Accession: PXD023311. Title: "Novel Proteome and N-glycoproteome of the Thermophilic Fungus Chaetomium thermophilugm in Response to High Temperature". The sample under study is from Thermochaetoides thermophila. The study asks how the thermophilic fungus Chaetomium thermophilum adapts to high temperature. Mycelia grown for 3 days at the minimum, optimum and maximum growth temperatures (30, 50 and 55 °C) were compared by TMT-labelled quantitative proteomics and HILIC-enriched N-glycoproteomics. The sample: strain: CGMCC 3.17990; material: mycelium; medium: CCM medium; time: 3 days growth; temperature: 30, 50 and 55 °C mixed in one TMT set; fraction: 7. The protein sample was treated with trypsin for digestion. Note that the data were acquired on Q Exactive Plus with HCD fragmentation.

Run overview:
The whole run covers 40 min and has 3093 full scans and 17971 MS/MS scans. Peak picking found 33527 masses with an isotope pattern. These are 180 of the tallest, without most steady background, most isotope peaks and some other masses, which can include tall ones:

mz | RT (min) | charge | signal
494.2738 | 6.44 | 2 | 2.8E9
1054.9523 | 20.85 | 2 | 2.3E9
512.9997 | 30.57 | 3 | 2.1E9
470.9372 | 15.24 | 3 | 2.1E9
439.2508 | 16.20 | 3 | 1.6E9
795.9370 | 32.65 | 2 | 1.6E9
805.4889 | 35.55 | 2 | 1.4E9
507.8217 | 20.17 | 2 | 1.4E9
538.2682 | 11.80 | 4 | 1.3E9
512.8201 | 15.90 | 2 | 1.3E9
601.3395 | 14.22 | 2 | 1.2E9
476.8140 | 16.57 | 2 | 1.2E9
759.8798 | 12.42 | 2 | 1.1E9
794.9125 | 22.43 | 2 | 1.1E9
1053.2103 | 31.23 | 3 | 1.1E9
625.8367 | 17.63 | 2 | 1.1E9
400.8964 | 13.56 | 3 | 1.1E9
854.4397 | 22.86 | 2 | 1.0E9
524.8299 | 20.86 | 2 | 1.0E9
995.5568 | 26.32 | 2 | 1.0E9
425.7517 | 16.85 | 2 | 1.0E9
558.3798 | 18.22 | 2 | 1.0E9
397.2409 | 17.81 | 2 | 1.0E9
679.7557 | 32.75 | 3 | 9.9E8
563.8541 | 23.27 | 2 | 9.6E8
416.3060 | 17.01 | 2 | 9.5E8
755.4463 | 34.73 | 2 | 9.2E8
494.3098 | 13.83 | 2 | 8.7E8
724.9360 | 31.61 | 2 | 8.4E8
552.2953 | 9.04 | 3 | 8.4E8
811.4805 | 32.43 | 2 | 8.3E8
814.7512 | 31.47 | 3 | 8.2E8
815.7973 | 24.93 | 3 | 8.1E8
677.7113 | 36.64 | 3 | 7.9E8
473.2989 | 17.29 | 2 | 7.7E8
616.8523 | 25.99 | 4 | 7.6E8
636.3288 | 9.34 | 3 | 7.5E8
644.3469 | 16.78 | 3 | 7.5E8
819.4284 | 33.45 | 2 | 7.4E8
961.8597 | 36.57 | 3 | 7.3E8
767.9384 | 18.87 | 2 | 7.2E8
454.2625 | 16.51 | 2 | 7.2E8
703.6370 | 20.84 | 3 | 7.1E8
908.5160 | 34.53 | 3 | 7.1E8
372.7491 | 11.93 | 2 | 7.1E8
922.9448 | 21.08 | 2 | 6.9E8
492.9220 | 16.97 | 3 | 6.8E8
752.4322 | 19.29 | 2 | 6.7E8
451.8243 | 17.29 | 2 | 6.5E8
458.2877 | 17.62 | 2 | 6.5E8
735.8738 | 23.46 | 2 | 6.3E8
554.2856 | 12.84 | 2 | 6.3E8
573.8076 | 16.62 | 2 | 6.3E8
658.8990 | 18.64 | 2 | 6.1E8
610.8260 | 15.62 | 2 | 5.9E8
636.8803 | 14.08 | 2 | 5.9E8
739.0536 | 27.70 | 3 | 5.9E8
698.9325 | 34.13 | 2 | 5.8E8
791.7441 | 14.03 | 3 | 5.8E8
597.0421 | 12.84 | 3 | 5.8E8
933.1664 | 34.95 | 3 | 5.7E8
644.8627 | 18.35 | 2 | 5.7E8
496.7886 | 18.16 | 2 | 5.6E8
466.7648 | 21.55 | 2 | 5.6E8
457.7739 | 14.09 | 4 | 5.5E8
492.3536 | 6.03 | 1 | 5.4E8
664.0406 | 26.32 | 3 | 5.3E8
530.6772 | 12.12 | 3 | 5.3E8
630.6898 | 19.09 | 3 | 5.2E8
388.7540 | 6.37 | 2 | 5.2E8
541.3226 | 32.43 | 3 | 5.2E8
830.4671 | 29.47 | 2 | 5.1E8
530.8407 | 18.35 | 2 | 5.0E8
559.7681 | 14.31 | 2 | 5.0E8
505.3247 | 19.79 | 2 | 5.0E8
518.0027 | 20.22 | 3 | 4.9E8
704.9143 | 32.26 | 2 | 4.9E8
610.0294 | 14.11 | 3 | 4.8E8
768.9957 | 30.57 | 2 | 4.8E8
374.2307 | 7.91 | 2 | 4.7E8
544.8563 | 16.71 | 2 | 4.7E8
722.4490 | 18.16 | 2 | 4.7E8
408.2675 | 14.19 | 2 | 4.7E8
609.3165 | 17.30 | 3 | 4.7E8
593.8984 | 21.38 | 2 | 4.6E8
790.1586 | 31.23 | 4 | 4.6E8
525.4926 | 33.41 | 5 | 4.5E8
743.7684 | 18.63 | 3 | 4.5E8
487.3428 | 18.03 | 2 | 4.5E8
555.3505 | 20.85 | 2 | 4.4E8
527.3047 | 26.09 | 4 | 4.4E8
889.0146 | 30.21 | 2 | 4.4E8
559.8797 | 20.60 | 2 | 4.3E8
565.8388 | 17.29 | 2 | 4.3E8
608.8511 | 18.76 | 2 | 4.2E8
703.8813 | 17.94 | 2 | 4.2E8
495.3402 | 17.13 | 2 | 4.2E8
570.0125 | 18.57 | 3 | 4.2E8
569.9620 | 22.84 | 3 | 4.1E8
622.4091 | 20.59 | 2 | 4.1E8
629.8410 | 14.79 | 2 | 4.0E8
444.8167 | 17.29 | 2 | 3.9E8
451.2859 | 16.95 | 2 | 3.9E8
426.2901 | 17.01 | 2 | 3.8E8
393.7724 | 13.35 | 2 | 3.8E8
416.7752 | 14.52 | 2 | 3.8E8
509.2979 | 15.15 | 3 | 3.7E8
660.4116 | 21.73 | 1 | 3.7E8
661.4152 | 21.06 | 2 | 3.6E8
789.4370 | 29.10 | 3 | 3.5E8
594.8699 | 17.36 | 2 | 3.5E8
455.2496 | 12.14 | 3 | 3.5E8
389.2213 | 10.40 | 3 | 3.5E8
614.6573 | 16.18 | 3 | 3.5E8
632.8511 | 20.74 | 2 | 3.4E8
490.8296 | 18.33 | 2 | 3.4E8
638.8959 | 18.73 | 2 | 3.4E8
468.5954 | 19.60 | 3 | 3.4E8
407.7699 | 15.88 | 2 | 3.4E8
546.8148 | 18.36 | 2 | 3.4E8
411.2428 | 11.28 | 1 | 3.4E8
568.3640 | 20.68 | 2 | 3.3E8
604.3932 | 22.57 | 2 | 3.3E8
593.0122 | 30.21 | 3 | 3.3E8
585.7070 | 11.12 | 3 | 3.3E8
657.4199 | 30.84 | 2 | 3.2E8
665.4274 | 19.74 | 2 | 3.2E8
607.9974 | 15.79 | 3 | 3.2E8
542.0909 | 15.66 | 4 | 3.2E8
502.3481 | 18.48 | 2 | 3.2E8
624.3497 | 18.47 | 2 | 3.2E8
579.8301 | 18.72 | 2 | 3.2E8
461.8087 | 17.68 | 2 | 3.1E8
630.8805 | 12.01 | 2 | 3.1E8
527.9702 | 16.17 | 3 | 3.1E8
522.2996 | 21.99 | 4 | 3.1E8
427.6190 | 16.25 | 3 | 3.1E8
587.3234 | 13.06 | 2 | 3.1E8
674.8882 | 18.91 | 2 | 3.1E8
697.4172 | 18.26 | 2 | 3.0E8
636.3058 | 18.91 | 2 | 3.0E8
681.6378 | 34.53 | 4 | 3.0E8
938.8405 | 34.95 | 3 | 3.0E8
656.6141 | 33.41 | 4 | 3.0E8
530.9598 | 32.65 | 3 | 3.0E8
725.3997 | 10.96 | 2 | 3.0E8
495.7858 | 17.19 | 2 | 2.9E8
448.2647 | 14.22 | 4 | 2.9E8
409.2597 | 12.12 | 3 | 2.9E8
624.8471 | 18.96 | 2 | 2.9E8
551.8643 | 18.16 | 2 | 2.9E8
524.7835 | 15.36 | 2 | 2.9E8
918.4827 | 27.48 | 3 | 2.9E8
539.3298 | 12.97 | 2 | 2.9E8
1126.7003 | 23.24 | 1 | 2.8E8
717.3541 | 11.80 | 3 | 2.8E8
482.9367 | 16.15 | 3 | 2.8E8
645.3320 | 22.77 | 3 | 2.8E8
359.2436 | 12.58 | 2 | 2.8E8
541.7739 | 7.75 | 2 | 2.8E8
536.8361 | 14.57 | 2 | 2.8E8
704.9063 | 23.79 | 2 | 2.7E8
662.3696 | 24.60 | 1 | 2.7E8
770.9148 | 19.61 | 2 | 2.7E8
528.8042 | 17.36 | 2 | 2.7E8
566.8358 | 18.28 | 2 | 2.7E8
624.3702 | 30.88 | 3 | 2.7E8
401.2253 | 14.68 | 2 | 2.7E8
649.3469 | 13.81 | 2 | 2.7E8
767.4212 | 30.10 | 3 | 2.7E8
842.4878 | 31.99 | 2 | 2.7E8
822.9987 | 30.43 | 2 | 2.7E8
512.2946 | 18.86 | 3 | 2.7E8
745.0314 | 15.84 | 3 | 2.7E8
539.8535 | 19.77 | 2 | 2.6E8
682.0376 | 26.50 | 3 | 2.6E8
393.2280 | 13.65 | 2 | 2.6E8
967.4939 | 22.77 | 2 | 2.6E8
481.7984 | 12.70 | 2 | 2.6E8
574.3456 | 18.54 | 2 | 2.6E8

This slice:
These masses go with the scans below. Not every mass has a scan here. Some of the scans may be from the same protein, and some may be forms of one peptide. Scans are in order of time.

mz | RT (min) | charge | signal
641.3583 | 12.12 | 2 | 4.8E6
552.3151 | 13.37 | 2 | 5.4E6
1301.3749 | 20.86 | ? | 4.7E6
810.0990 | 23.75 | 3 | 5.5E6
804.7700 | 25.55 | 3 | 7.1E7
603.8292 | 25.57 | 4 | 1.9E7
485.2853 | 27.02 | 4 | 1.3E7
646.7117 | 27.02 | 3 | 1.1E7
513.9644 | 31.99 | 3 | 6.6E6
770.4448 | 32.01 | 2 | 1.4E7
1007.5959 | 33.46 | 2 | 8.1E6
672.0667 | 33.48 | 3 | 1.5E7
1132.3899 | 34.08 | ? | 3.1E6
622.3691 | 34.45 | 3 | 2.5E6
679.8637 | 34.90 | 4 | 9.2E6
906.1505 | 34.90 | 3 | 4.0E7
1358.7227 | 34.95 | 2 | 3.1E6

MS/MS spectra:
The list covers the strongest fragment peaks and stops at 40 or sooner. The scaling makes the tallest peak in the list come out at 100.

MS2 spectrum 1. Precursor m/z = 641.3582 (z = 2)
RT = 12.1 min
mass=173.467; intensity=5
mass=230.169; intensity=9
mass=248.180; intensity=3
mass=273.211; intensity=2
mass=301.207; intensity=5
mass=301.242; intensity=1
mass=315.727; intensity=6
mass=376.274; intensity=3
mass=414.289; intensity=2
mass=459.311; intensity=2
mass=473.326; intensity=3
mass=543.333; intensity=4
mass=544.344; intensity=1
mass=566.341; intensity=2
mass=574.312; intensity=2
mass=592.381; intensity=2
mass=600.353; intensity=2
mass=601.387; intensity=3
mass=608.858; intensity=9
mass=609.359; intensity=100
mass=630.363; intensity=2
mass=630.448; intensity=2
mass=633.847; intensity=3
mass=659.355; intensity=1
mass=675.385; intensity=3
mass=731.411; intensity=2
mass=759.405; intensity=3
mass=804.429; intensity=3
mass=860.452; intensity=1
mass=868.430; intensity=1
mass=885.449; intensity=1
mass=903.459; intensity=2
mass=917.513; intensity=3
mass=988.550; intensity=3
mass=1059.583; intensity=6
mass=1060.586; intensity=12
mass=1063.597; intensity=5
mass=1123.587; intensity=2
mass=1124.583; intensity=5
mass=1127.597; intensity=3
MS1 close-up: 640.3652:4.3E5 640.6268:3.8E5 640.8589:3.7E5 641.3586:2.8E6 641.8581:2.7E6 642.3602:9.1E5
Peptide call: [TMT6plex]-ALESEM[Oxidation]K[TMT6plex], probability 90%
Source protein: NAD-dependent epimerase/dehydratase domain-containing protein (CTHT_0053440, G0SDY4, Chaetomium thermophilum)
Identified fragments: intact tag (230.169), a1+ (273.211), b1+ (301.207), y1+ (376.274), b2+ (414.289), y2-CH4SO+ (459.311), b3+ (543.333), precursor-CH4SO++ (609.359), b4+ (630.363), y4-CH4SO+ (675.385), a5+ (731.411), b5+ (759.405), y5-CH4SO+ (804.429), y5+ (868.430), y6-CH4SO+ (917.513)

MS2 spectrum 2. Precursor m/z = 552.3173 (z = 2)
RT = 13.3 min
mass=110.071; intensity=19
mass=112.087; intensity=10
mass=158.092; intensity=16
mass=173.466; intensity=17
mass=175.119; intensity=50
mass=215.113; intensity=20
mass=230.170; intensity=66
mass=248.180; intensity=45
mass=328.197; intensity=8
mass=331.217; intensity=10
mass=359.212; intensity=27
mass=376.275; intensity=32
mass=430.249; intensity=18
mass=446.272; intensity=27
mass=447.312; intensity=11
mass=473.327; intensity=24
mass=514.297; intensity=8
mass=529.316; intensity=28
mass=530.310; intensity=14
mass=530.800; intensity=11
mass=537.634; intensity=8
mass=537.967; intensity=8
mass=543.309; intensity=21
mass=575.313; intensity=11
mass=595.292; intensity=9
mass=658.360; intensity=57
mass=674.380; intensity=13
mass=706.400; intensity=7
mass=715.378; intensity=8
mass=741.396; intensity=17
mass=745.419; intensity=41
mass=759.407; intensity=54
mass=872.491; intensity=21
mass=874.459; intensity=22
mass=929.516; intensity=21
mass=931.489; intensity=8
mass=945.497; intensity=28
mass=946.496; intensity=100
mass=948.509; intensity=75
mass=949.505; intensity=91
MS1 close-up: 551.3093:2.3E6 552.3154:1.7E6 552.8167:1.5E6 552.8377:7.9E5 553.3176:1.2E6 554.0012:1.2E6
Peptide call: [TMT6plex]-EAVETLGR, probability 99%
Source protein: Kinetochore protein (CTHT_0016340, G0S285, Chaetomium thermophilum)
Identified fragments: Imm-R-NH3 (112.087), y1-NH3+ (158.092), y1+ (175.119), y2-NH3+ (215.113), intact tag (230.170), y3-NH3+ (328.197), a1+ (331.217), b1+ (359.212), b2+ (430.249), y4+ (446.272), b3+ (529.316), precursor-H2O++ (543.309), y5+ (575.313), b4+ (658.360), y6+ (674.380), b5-H2O+ (741.396), y7+ (745.419), b5+ (759.407), b6+ (872.491), b7+ (929.516)

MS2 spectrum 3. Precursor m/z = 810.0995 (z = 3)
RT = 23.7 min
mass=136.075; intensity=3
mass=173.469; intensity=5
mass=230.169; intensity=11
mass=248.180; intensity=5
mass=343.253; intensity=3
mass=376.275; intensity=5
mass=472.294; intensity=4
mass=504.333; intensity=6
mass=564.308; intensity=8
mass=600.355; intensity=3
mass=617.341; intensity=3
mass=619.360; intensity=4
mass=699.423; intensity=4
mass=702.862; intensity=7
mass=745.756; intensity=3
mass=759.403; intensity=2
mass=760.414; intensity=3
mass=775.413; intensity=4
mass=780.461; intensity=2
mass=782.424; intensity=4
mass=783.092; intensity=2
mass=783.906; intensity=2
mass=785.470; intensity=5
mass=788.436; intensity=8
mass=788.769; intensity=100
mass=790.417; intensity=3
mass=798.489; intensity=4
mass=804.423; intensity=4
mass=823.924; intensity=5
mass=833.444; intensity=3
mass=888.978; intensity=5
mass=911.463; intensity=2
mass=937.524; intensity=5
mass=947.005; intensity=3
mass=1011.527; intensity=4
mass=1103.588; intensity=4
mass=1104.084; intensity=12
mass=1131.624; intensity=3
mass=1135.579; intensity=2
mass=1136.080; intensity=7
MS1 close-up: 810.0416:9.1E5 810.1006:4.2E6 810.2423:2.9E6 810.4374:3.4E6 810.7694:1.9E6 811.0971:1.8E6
Peptide call: [TMT6plex]-LEQVVGFEYERPQM[Oxidation]TK[TMT6plex], probability 90%
Source protein: NAD-dependent epimerase/dehydratase domain-containing protein (CTHT_0053440, G0SDY4, Chaetomium thermophilum)
Identified fragments: Imm-Y (136.075), intact tag (230.169), b1+ (343.253), y1+ (376.275), b2+ (472.294), b3+ (600.355), b4+ (699.423), y5-CH4SO+ (785.470), precursor-CH4SO+++ (788.769), b11++ (790.417), b5+ (798.489), precursor-NH3+++ (804.423), b8+ (1131.624)

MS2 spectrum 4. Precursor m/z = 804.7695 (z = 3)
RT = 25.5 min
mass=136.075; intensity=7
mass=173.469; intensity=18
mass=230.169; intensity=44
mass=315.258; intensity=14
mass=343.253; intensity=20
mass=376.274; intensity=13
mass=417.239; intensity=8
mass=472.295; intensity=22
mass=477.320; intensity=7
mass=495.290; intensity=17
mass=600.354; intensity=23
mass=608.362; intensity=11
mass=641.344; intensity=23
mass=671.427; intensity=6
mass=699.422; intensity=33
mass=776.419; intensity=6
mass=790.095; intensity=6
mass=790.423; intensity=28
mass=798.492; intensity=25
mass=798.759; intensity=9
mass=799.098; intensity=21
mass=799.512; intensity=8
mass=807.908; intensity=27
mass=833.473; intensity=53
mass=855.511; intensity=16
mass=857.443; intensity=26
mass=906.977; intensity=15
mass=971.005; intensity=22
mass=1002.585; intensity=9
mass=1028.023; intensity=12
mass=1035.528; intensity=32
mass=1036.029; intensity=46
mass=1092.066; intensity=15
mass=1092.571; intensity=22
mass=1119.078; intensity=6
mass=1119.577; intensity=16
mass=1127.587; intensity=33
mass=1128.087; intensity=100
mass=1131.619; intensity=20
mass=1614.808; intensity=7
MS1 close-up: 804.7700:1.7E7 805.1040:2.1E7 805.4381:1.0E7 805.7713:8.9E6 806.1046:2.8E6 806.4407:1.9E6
Relative to scan 3, this peptide measures about 15.99 Da lighter. Shared peaks include scan 3's b1+, b2+, b3+, b4+, b5+, b8+, b11++ and y1+.
Peptide call: [TMT6plex]-LEQVVGFEYERPQMTK[TMT6plex], probability 99%
Source protein: NAD-dependent epimerase/dehydratase domain-containing protein (CTHT_0053440, G0SDY4, Chaetomium thermophilum)
Identified fragments: Imm-Y (136.075), intact tag (230.169), a1+ (315.258), b1+ (343.253), y1+ (376.274), y5++ (417.239), b2+ (472.295), y2+ (477.320), y6++ (495.290), b3+ (600.354), y3+ (608.362), y8++ (641.344), a4+ (671.427), b4+ (699.422), b11++ (790.423), b5+ (798.492), precursor-H2O+++ (798.759), precursor-NH3+++ (799.098), y11++ (807.908), y5+ (833.473), b6+ (855.511), y12++ (857.443), y13++ (906.977), y14++ (971.005), b7+ (1002.585), y15++ (1035.528), y15++ M+1 (1036.029), b8+ (1131.619), y11+ (1614.808)

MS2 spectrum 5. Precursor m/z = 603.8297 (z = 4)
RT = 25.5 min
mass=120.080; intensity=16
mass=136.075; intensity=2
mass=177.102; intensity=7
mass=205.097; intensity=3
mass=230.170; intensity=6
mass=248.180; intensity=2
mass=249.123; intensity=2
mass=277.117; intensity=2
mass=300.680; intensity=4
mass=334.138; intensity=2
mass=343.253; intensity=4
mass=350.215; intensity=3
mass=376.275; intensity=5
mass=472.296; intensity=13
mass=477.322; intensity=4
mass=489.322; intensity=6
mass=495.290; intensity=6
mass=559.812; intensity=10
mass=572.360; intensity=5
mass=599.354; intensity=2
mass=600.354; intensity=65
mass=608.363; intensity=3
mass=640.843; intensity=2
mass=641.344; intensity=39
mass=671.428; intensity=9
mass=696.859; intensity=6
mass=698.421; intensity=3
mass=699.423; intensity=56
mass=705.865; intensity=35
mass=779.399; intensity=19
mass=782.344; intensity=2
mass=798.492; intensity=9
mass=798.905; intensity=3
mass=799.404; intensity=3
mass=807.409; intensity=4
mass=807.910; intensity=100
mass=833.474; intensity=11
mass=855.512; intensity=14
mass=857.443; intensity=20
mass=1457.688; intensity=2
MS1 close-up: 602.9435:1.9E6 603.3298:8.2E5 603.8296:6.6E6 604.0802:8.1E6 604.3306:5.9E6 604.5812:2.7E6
The same neutral mass as scan 4, at another charge and at about the same time. The peaks in common include scan 4's y1+, y2+, y3+, y5+, y6++, y8++, y11++ and y12++.
Peptide call: [TMT6plex]-LEQVVGFEYERPQMTK[TMT6plex], probability 99%
Source protein: NAD-dependent epimerase/dehydratase domain-containing protein (CTHT_0053440, G0SDY4, Chaetomium thermophilum)
Identified fragments: Imm-F (120.080), Imm-Y (136.075), internal GF-CO (177.102), internal GF (205.097), intact tag (230.170), internal FE-CO (249.123), internal FE (277.117), internal GFE (334.138), b1+ (343.253), y1+ (376.275), b2+ (472.296), y2+ (477.322), y6++ (495.290), y7++ (559.812), a3+ (572.360), b3+ (600.354), y3+ (608.363), y8++ (641.344), a4+ (671.428), y9-H2O++ (696.859), b4+ (699.423), y9++ (705.865), y10++ (779.399), b5+ (798.492), y11-H2O++ (798.905), y11-H2O++ M+1 (799.404), y11++ (807.910), y5+ (833.474), b6+ (855.512), y12++ (857.443)

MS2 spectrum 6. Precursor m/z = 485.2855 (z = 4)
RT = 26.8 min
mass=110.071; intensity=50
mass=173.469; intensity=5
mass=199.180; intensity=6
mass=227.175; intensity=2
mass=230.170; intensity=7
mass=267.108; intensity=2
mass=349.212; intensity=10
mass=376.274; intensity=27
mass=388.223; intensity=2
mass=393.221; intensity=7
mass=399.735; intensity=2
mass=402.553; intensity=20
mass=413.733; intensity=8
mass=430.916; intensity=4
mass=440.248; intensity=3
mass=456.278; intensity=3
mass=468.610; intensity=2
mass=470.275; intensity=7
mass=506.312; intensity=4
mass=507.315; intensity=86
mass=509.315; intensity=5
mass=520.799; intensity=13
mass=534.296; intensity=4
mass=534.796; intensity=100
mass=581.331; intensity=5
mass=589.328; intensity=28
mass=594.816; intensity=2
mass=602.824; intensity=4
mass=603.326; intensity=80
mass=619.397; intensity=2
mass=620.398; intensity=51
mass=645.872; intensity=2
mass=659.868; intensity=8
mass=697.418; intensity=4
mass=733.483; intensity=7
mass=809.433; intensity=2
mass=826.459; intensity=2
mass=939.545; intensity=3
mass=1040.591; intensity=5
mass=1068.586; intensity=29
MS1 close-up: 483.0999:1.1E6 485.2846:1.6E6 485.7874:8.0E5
Peptide call: [TMT6plex]-VRPDEIEHLIMK[TMT6plex], probability 99%
Source protein: 26S proteasome regulatory subunit rpn9-like protein (CTHT_0048730, G0SB34, Chaetomium thermophilum)
Identified fragments: Imm-H (110.071), internal LI-CO (199.180), internal LI (227.175), intact tag (230.170), internal EH (267.108), b4++ (349.212), y1+ (376.274), b8+++ (402.553), b5++ (413.733), b9+++ (440.248), b6++ (470.275), y2+ (507.315), b7++ (534.796), b8-NH3++ (594.816), b8++ (603.326), y3+ (620.398), b9++ (659.868), b4+ (697.418), y4+ (733.483), b5-NH3+ (809.433), b5+ (826.459), b6+ (939.545), a7+ (1040.591), b7+ (1068.586)

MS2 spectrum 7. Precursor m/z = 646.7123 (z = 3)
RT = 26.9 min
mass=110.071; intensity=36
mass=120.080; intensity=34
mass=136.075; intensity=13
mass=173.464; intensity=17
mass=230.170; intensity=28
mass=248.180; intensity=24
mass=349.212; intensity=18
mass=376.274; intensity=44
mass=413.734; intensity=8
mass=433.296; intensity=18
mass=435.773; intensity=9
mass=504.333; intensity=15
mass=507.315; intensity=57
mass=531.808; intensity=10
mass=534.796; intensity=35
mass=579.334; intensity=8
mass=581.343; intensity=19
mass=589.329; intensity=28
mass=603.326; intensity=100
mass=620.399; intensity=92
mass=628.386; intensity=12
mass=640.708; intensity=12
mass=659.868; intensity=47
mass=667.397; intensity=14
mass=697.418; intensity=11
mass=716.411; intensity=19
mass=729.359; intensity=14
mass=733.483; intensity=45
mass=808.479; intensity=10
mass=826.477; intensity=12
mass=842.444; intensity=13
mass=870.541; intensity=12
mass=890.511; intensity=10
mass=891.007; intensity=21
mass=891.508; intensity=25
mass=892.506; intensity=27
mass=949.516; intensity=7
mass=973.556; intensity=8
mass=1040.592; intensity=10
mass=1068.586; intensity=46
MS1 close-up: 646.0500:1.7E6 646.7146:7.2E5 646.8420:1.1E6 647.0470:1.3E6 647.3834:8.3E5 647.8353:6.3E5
The same neutral mass as scan 6, in a different charge state and at about the same time. The peaks in common include scan 6's b7+, b7++, b8++, b9++, y1+, y2+, y3+ and y4+.
Peptide call: [TMT6plex]-VRPDEIEHLIMK[TMT6plex], probability 99%
Source protein: 26S proteasome regulatory subunit rpn9-like protein (CTHT_0048730, G0SB34, Chaetomium thermophilum)
Identified fragments: Imm-H (110.071), intact tag (230.170), b4++ (349.212), y1+ (376.274), b5++ (413.734), y5++ (435.773), y2+ (507.315), b7++ (534.796), b8++ (603.326), y3+ (620.399), precursor-H2O+++ (640.708), b9++ (659.868), b4+ (697.418), b10++ (716.411), y4+ (733.483), y5+ (870.541), a7+ (1040.592), b7+ (1068.586)

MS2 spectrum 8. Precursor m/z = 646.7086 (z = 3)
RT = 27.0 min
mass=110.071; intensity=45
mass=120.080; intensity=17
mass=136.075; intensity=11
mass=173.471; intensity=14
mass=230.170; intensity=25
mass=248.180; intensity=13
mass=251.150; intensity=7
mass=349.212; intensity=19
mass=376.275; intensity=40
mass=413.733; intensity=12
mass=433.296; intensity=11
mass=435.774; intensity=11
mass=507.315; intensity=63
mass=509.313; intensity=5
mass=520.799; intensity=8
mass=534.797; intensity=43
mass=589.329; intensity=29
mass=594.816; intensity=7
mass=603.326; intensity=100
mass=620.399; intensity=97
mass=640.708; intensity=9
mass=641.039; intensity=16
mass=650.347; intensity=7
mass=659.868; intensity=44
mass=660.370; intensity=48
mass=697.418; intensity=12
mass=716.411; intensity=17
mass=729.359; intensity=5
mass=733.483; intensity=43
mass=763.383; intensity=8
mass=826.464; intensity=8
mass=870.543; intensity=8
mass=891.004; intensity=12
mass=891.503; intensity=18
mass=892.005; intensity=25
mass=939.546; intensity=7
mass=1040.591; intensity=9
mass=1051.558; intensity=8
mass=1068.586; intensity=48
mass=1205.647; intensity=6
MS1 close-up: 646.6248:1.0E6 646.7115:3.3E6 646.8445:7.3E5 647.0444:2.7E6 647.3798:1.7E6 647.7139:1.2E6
Same neutral mass as scan 6, in a different charge state and at about the same time. Shared peaks include scan 6's b7+, b7++, b8++, b9++, y1+, y2+, y3+ and y4+.
Peptide call: [TMT6plex]-VRPDEIEHLIMK[TMT6plex], probability 99%
Source protein: 26S proteasome regulatory subunit rpn9-like protein (CTHT_0048730, G0SB34, Chaetomium thermophilum)
Identified fragments: Imm-H (110.071), intact tag (230.170), internal HL (251.150), b4++ (349.212), y1+ (376.275), b5++ (413.733), y5++ (435.774), y2+ (507.315), b7++ (534.797), b8-NH3++ (594.816), b8++ (603.326), y3+ (620.399), precursor-H2O+++ (640.708), precursor-NH3+++ (641.039), b9++ (659.868), b9++ M+1 (660.370), b4+ (697.418), b10++ (716.411), y4+ (733.483), b5+ (826.464), y5+ (870.543), b6+ (939.546), a7+ (1040.591), b7-NH3+ (1051.558), b7+ (1068.586), b8+ (1205.647)

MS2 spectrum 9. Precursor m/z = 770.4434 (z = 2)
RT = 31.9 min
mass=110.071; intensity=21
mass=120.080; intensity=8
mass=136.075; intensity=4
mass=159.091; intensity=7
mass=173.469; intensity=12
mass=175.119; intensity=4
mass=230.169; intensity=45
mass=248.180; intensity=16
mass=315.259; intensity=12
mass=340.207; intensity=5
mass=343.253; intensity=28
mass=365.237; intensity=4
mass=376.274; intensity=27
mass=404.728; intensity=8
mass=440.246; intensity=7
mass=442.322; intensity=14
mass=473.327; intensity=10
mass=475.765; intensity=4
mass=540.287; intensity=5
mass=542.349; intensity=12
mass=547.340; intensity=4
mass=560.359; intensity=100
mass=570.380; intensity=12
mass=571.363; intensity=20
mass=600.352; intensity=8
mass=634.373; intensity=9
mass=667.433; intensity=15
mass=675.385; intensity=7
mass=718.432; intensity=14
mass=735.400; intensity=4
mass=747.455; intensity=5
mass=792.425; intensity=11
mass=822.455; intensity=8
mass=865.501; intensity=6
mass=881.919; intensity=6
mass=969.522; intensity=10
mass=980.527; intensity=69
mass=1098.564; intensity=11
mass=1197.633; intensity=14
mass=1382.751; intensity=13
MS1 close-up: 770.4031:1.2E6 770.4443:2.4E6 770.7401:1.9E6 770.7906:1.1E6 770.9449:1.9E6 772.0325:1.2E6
Peptide call: [TMT6plex]-IVEFFDPSK[TMT6plex], probability 99%
Source protein: Ribosomal protein (CTHT_0034790, G0S6G0, Chaetomium thermophilum)
Identified fragments: Imm-F (120.080), intact tag (230.169), a1+ (315.259), b1+ (343.253), y1+ (376.274), b2+ (442.322), y3-H2O+ (542.349), y3+ (560.359), b3+ (571.363), y4+ (675.385), b4+ (718.432), y5+ (822.455), b5+ (865.501), y6+ (969.522), b6+ (980.527), y7+ (1098.564), y8+ (1197.633)

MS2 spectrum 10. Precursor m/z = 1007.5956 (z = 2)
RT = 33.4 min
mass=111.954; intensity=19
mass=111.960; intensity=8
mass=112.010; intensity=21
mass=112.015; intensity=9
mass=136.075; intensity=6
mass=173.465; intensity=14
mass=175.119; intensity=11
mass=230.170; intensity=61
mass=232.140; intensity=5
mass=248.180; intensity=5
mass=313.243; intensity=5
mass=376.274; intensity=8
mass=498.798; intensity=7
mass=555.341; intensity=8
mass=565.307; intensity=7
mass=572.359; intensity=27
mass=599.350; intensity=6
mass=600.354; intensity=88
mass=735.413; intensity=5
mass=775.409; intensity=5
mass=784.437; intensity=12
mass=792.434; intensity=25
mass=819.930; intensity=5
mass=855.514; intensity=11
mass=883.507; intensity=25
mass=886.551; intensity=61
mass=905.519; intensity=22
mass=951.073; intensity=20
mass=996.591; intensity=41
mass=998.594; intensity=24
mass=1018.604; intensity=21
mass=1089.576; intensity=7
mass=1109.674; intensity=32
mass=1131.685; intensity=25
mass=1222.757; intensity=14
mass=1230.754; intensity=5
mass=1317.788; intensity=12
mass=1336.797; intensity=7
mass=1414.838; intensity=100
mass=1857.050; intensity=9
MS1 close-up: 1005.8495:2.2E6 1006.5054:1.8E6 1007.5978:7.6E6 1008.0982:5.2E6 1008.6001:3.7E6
Peptide call: [Acetyl]-AEK[TMT6plex]PSVLIIGGLGYIGR, probability 99%
Source protein: NAD-dependent epimerase/dehydratase domain-containing protein (CTHT_0053440, G0SDY4, Chaetomium thermophilum)
Identified fragments: Imm-Y (136.075), y1+ (175.119), intact tag (230.170), y2+ (232.140), b8++ (555.341), y5+ (565.307), a3+ (572.359), b3+ (600.354), y7+ (735.413), y8-NH3+ (775.409), b5+ (784.437), y8+ (792.434), a6+ (855.514), b6+ (883.507), y15++ (886.551), y9+ (905.519), y16++ (951.073), b7+ (996.591), precursor-H2O++ (998.594), y10+ (1018.604), b8+ (1109.674), y11+ (1131.685), b9+ (1222.757), y12+ (1230.754), y13+ (1317.788), b11+ (1336.797), y14+ (1414.838)

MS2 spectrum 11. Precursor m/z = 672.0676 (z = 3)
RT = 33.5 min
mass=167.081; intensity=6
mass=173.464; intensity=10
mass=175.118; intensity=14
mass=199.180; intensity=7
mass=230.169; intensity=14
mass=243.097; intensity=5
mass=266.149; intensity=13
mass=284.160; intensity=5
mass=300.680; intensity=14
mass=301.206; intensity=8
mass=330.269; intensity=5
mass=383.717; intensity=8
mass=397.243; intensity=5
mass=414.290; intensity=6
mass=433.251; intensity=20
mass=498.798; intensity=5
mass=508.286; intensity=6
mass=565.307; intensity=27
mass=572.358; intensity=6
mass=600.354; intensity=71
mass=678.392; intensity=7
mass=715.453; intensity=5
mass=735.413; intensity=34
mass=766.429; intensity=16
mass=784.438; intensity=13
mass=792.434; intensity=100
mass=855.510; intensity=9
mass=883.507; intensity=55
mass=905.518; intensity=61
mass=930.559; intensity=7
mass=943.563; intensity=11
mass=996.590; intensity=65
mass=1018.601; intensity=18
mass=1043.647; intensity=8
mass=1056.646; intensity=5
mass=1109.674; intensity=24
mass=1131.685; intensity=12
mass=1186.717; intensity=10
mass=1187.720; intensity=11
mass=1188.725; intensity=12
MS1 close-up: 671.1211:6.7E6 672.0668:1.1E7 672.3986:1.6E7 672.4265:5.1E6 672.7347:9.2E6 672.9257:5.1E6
Same neutral mass as scan 10, in a different charge state and at about the same time. Shared peaks include that scan's b8+, y1+, y5+, y7+, y8+, y9+, y10+ and y11+.
Peptide call: [Acetyl]-AEK[TMT6plex]PSVLIIGGLGYIGR, probability 99%
Source protein: NAD-dependent epimerase/dehydratase domain-containing protein (CTHT_0053440, G0SDY4, Chaetomium thermophilum)
Identified fragments: y1+ (175.118), intact tag (230.169), b2+ (243.097), internal PSV-H2O (266.149), internal PSV (284.160), b3++ (300.680), b5-H2O++ (383.717), internal PSVL (397.243), b6-H2O++ (433.251), b7++ (498.798), y4+ (508.286), y5+ (565.307), a3+ (572.358), b3+ (600.354), y6+ (678.392), y7+ (735.413), b5-H2O+ (766.429), b5+ (784.438), y8+ (792.434), a6+ (855.510), b6+ (883.507), y9+ (905.518), b7+ (996.590), y10+ (1018.601), b8+ (1109.674), y11+ (1131.685)

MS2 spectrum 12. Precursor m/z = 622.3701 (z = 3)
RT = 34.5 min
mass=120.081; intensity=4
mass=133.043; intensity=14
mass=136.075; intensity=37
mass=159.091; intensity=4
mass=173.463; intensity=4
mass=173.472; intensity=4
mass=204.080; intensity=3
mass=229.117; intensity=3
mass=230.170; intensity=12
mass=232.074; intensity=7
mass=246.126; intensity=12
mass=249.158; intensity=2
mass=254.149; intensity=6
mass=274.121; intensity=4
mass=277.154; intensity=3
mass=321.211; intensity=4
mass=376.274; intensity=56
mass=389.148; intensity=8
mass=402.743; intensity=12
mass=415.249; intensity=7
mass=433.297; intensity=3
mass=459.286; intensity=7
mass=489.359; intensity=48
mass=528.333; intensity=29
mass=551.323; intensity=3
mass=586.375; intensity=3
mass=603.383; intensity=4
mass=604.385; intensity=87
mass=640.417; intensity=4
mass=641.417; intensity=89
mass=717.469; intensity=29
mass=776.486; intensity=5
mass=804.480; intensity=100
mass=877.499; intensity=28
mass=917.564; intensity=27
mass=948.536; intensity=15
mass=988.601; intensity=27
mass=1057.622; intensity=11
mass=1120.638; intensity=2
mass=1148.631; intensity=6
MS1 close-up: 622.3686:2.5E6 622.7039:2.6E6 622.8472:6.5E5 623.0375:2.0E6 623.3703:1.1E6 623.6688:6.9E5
Peptide call: [TMT6plex]-NALLYLAC[Carbamidomethyl]IDIK[TMT6plex], probability 99%
Source protein: 26S proteasome regulatory subunit rpn9-like protein (CTHT_0048730, G0SB34, Chaetomium thermophilum)
Identified fragments: Imm-C(cam) (133.043), Imm-Y (136.075), internal AC[Carbamidomethyl]-CO (204.080), internal ID (229.117), intact tag (230.170), internal AC[Carbamidomethyl] (232.074), internal C[Carbamidomethyl]I-CO (246.126), internal LY-CO (249.158), internal C[Carbamidomethyl]I (274.121), internal LY (277.154), y1+ (376.274), internal C[Carbamidomethyl]ID (389.148), b2+ (415.249), y2+ (489.359), b3+ (528.333), y3-H2O+ (586.375), y3+ (604.385), b4+ (641.417), y4+ (717.469), a5+ (776.486), b5+ (804.480), y5+ (877.499), b6+ (917.564), y6+ (948.536), b7+ (988.601), a8+ (1120.638), b8+ (1148.631)

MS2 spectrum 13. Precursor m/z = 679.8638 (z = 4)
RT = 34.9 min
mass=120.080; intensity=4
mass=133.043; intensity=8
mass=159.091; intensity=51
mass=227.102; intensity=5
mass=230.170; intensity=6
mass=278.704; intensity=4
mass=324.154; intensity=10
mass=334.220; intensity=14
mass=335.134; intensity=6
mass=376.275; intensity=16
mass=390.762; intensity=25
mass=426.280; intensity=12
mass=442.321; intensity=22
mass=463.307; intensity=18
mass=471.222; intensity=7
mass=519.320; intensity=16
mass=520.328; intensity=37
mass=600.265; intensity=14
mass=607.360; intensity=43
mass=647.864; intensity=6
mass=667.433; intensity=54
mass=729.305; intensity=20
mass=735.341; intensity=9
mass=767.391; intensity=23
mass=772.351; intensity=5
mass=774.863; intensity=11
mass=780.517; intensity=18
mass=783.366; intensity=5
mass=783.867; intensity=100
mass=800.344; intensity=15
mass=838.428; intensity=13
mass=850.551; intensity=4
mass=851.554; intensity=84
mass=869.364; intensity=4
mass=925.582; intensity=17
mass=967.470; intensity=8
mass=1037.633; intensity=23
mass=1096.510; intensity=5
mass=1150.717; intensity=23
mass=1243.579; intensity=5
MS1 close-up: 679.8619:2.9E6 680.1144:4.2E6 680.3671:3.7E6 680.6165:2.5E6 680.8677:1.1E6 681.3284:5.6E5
Peptide call: [TMT6plex]-VLPQLAWLPPEFEEAC[Carbamidomethyl]SGSK[TMT6plex], probability 99%
Source protein: NAD-dependent epimerase/dehydratase domain-containing protein (CTHT_0053440, G0SDY4, Chaetomium thermophilum)
Identified fragments: Imm-F (120.080), Imm-C(cam) (133.043), Imm-W (159.091), internal PE (227.102), intact tag (230.170), internal PPE (324.154), y1+ (376.275), b2+ (442.321), y2+ (463.307), internal PPEF (471.222), y3+ (520.328), internal PPEFE (600.265), y4+ (607.360), b4+ (667.433), internal PPEFEE (729.305), y11++ (735.341), y5+ (767.391), y12-H2O++ (774.863), b5+ (780.517), y12++ (783.867), y6+ (838.428), b6+ (851.554), y7+ (967.470), b7+ (1037.633), y8+ (1096.510), b8+ (1150.717), y9+ (1243.579)

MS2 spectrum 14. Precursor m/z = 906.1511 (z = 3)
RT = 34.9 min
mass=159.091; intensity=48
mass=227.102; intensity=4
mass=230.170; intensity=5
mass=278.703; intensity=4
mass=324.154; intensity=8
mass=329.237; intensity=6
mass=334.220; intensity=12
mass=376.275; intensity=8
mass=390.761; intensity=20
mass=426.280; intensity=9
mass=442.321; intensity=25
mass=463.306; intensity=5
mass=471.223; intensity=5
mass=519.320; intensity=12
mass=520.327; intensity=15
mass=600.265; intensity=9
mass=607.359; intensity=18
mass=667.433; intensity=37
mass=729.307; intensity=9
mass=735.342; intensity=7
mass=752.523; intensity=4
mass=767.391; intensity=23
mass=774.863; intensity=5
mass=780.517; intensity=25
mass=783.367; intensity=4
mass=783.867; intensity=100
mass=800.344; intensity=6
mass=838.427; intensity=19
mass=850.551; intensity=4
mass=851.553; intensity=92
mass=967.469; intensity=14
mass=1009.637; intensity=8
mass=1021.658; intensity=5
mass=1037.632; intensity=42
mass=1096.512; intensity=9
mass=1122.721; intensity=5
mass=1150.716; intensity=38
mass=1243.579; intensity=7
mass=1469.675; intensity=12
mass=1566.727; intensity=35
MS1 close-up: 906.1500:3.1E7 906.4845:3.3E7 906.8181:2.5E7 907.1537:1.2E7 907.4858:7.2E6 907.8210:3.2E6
The same neutral mass as scan 13, at another charge and at about the same time. Shared peaks include scan 13's y4+, y5+, y6+, y7+, y8+, y9+, y11++ and y12++.
Peptide call: [TMT6plex]-VLPQLAWLPPEFEEAC[Carbamidomethyl]SGSK[TMT6plex], probability 99%
Source protein: NAD-dependent epimerase/dehydratase domain-containing protein (CTHT_0053440, G0SDY4, Chaetomium thermophilum)
Identified fragments: Imm-W (159.091), internal PE (227.102), intact tag (230.170), internal PPE (324.154), b1+ (329.237), y1+ (376.275), b2+ (442.321), y2+ (463.306), internal PPEF (471.223), y3+ (520.327), internal PPEFE (600.265), y4+ (607.359), b4+ (667.433), internal PPEFEE (729.307), y11++ (735.342), a5+ (752.523), y5+ (767.391), y12-H2O++ (774.863), b5+ (780.517), y12++ (783.867), y6+ (838.427), b6+ (851.553), y7+ (967.469), a7+ (1009.637), b7+ (1037.632), y8+ (1096.512), a8+ (1122.721), b8+ (1150.716), y9+ (1243.579), y11+ (1469.675), y12+ (1566.727)

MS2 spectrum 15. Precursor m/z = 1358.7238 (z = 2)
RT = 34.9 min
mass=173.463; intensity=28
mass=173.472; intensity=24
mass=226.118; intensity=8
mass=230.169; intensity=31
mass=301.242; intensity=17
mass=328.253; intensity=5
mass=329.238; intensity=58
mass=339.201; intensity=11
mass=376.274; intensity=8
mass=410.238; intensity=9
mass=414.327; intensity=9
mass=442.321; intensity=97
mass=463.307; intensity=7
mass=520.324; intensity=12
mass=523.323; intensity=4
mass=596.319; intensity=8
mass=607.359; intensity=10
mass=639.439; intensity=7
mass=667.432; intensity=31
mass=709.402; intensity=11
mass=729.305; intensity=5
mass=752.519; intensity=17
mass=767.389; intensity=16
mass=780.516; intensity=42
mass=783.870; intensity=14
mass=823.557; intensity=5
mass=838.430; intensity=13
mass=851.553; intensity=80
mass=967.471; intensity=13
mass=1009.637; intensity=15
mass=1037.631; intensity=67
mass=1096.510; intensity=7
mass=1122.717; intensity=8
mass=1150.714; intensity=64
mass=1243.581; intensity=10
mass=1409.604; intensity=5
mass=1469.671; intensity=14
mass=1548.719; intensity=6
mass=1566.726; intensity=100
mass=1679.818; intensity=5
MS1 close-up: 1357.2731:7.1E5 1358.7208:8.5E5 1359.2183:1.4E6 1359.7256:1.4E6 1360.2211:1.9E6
The same neutral mass as scan 14, at another charge and at about the same time. Shared peaks include that scan's y5+, y6+, y7+, y8+, y9+, y11+, y12+ and y12++.
Peptide call: [TMT6plex]-VLPQLAWLPPEFEEAC[Carbamidomethyl]SGSK[TMT6plex], probability 99%
Source protein: NAD-dependent epimerase/dehydratase domain-containing protein (CTHT_0053440, G0SDY4, Chaetomium thermophilum)
Identified fragments: internal PQ (226.118), intact tag (230.169), a1+ (301.242), b1+ (329.238), internal LPQ (339.201), y1+ (376.274), internal PQLA (410.238), a2+ (414.327), b2+ (442.321), y2+ (463.307), y3+ (520.324), internal PQLAW (596.319), y4+ (607.359), a4+ (639.439), b4+ (667.432), internal PQLAWL (709.402), internal PPEFEE (729.305), a5+ (752.519), y5+ (767.389), b5+ (780.516), y12++ (783.870), a6+ (823.557), y6+ (838.430), b6+ (851.553), y7+ (967.471), a7+ (1009.637), b7+ (1037.631), y8+ (1096.510), a8+ (1122.717), b8+ (1150.714), y9+ (1243.581), y11+ (1469.671), y12-H2O+ (1548.719), y12+ (1566.726), y13+ (1679.818)

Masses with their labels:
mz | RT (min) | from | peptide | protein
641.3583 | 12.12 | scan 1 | [TMT6plex]-ALESEM[Oxidation]K[TMT6plex] | NAD-dependent epimerase/dehydratase domain-containing protein (G0SDY4)
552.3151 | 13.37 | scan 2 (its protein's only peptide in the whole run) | [TMT6plex]-EAVETLGR | Kinetochore protein (G0S285) (rests on one peptide)
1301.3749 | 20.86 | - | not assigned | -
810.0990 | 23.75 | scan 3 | [TMT6plex]-LEQVVGFEYERPQM[Oxidation]TK[TMT6plex] | NAD-dependent epimerase/dehydratase domain-containing protein (G0SDY4)
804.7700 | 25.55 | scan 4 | [TMT6plex]-LEQVVGFEYERPQMTK[TMT6plex] | NAD-dependent epimerase/dehydratase domain-containing protein (G0SDY4)
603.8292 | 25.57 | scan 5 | [TMT6plex]-LEQVVGFEYERPQMTK[TMT6plex] | NAD-dependent epimerase/dehydratase domain-containing protein (G0SDY4)
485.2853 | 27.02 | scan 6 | [TMT6plex]-VRPDEIEHLIMK[TMT6plex] | 26S proteasome regulatory subunit rpn9-like protein (G0SB34)
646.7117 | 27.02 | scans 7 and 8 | [TMT6plex]-VRPDEIEHLIMK[TMT6plex] | 26S proteasome regulatory subunit rpn9-like protein (G0SB34)
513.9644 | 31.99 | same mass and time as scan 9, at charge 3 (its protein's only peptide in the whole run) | [TMT6plex]-IVEFFDPSK[TMT6plex] | Ribosomal protein (G0S6G0) (rests on one peptide)
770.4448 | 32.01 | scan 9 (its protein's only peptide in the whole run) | [TMT6plex]-IVEFFDPSK[TMT6plex] | Ribosomal protein (G0S6G0) (rests on one peptide)
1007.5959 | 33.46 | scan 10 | [Acetyl]-AEK[TMT6plex]PSVLIIGGLGYIGR | NAD-dependent epimerase/dehydratase domain-containing protein (G0SDY4)
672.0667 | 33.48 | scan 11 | [Acetyl]-AEK[TMT6plex]PSVLIIGGLGYIGR | NAD-dependent epimerase/dehydratase domain-containing protein (G0SDY4)
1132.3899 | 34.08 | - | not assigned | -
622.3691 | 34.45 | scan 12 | [TMT6plex]-NALLYLAC[Carbamidomethyl]IDIK[TMT6plex] | 26S proteasome regulatory subunit rpn9-like protein (G0SB34)
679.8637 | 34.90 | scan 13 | [TMT6plex]-VLPQLAWLPPEFEEAC[Carbamidomethyl]SGSK[TMT6plex] | NAD-dependent epimerase/dehydratase domain-containing protein (G0SDY4)
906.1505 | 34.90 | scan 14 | [TMT6plex]-VLPQLAWLPPEFEEAC[Carbamidomethyl]SGSK[TMT6plex] | NAD-dependent epimerase/dehydratase domain-containing protein (G0SDY4)
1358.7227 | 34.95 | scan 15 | [TMT6plex]-VLPQLAWLPPEFEEAC[Carbamidomethyl]SGSK[TMT6plex] | NAD-dependent epimerase/dehydratase domain-containing protein (G0SDY4)

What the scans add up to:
- Scans 1, 3, 4, 5, 10, 11, 13, 14 and 15: 4 peptides of NAD-dependent epimerase/dehydratase domain-containing protein (CTHT_0053440, G0SDY4, Chaetomium thermophilum). These scans cover residues 2-18, 39-58, 200-206 and 344-359 of its 376 residues.
- Scans 6, 7, 8 and 12: 2 peptides of 26S proteasome regulatory subunit rpn9-like protein (CTHT_0048730, G0SB34, Chaetomium thermophilum). These scans cover residues 177-188 and 305-316 of its 380 residues.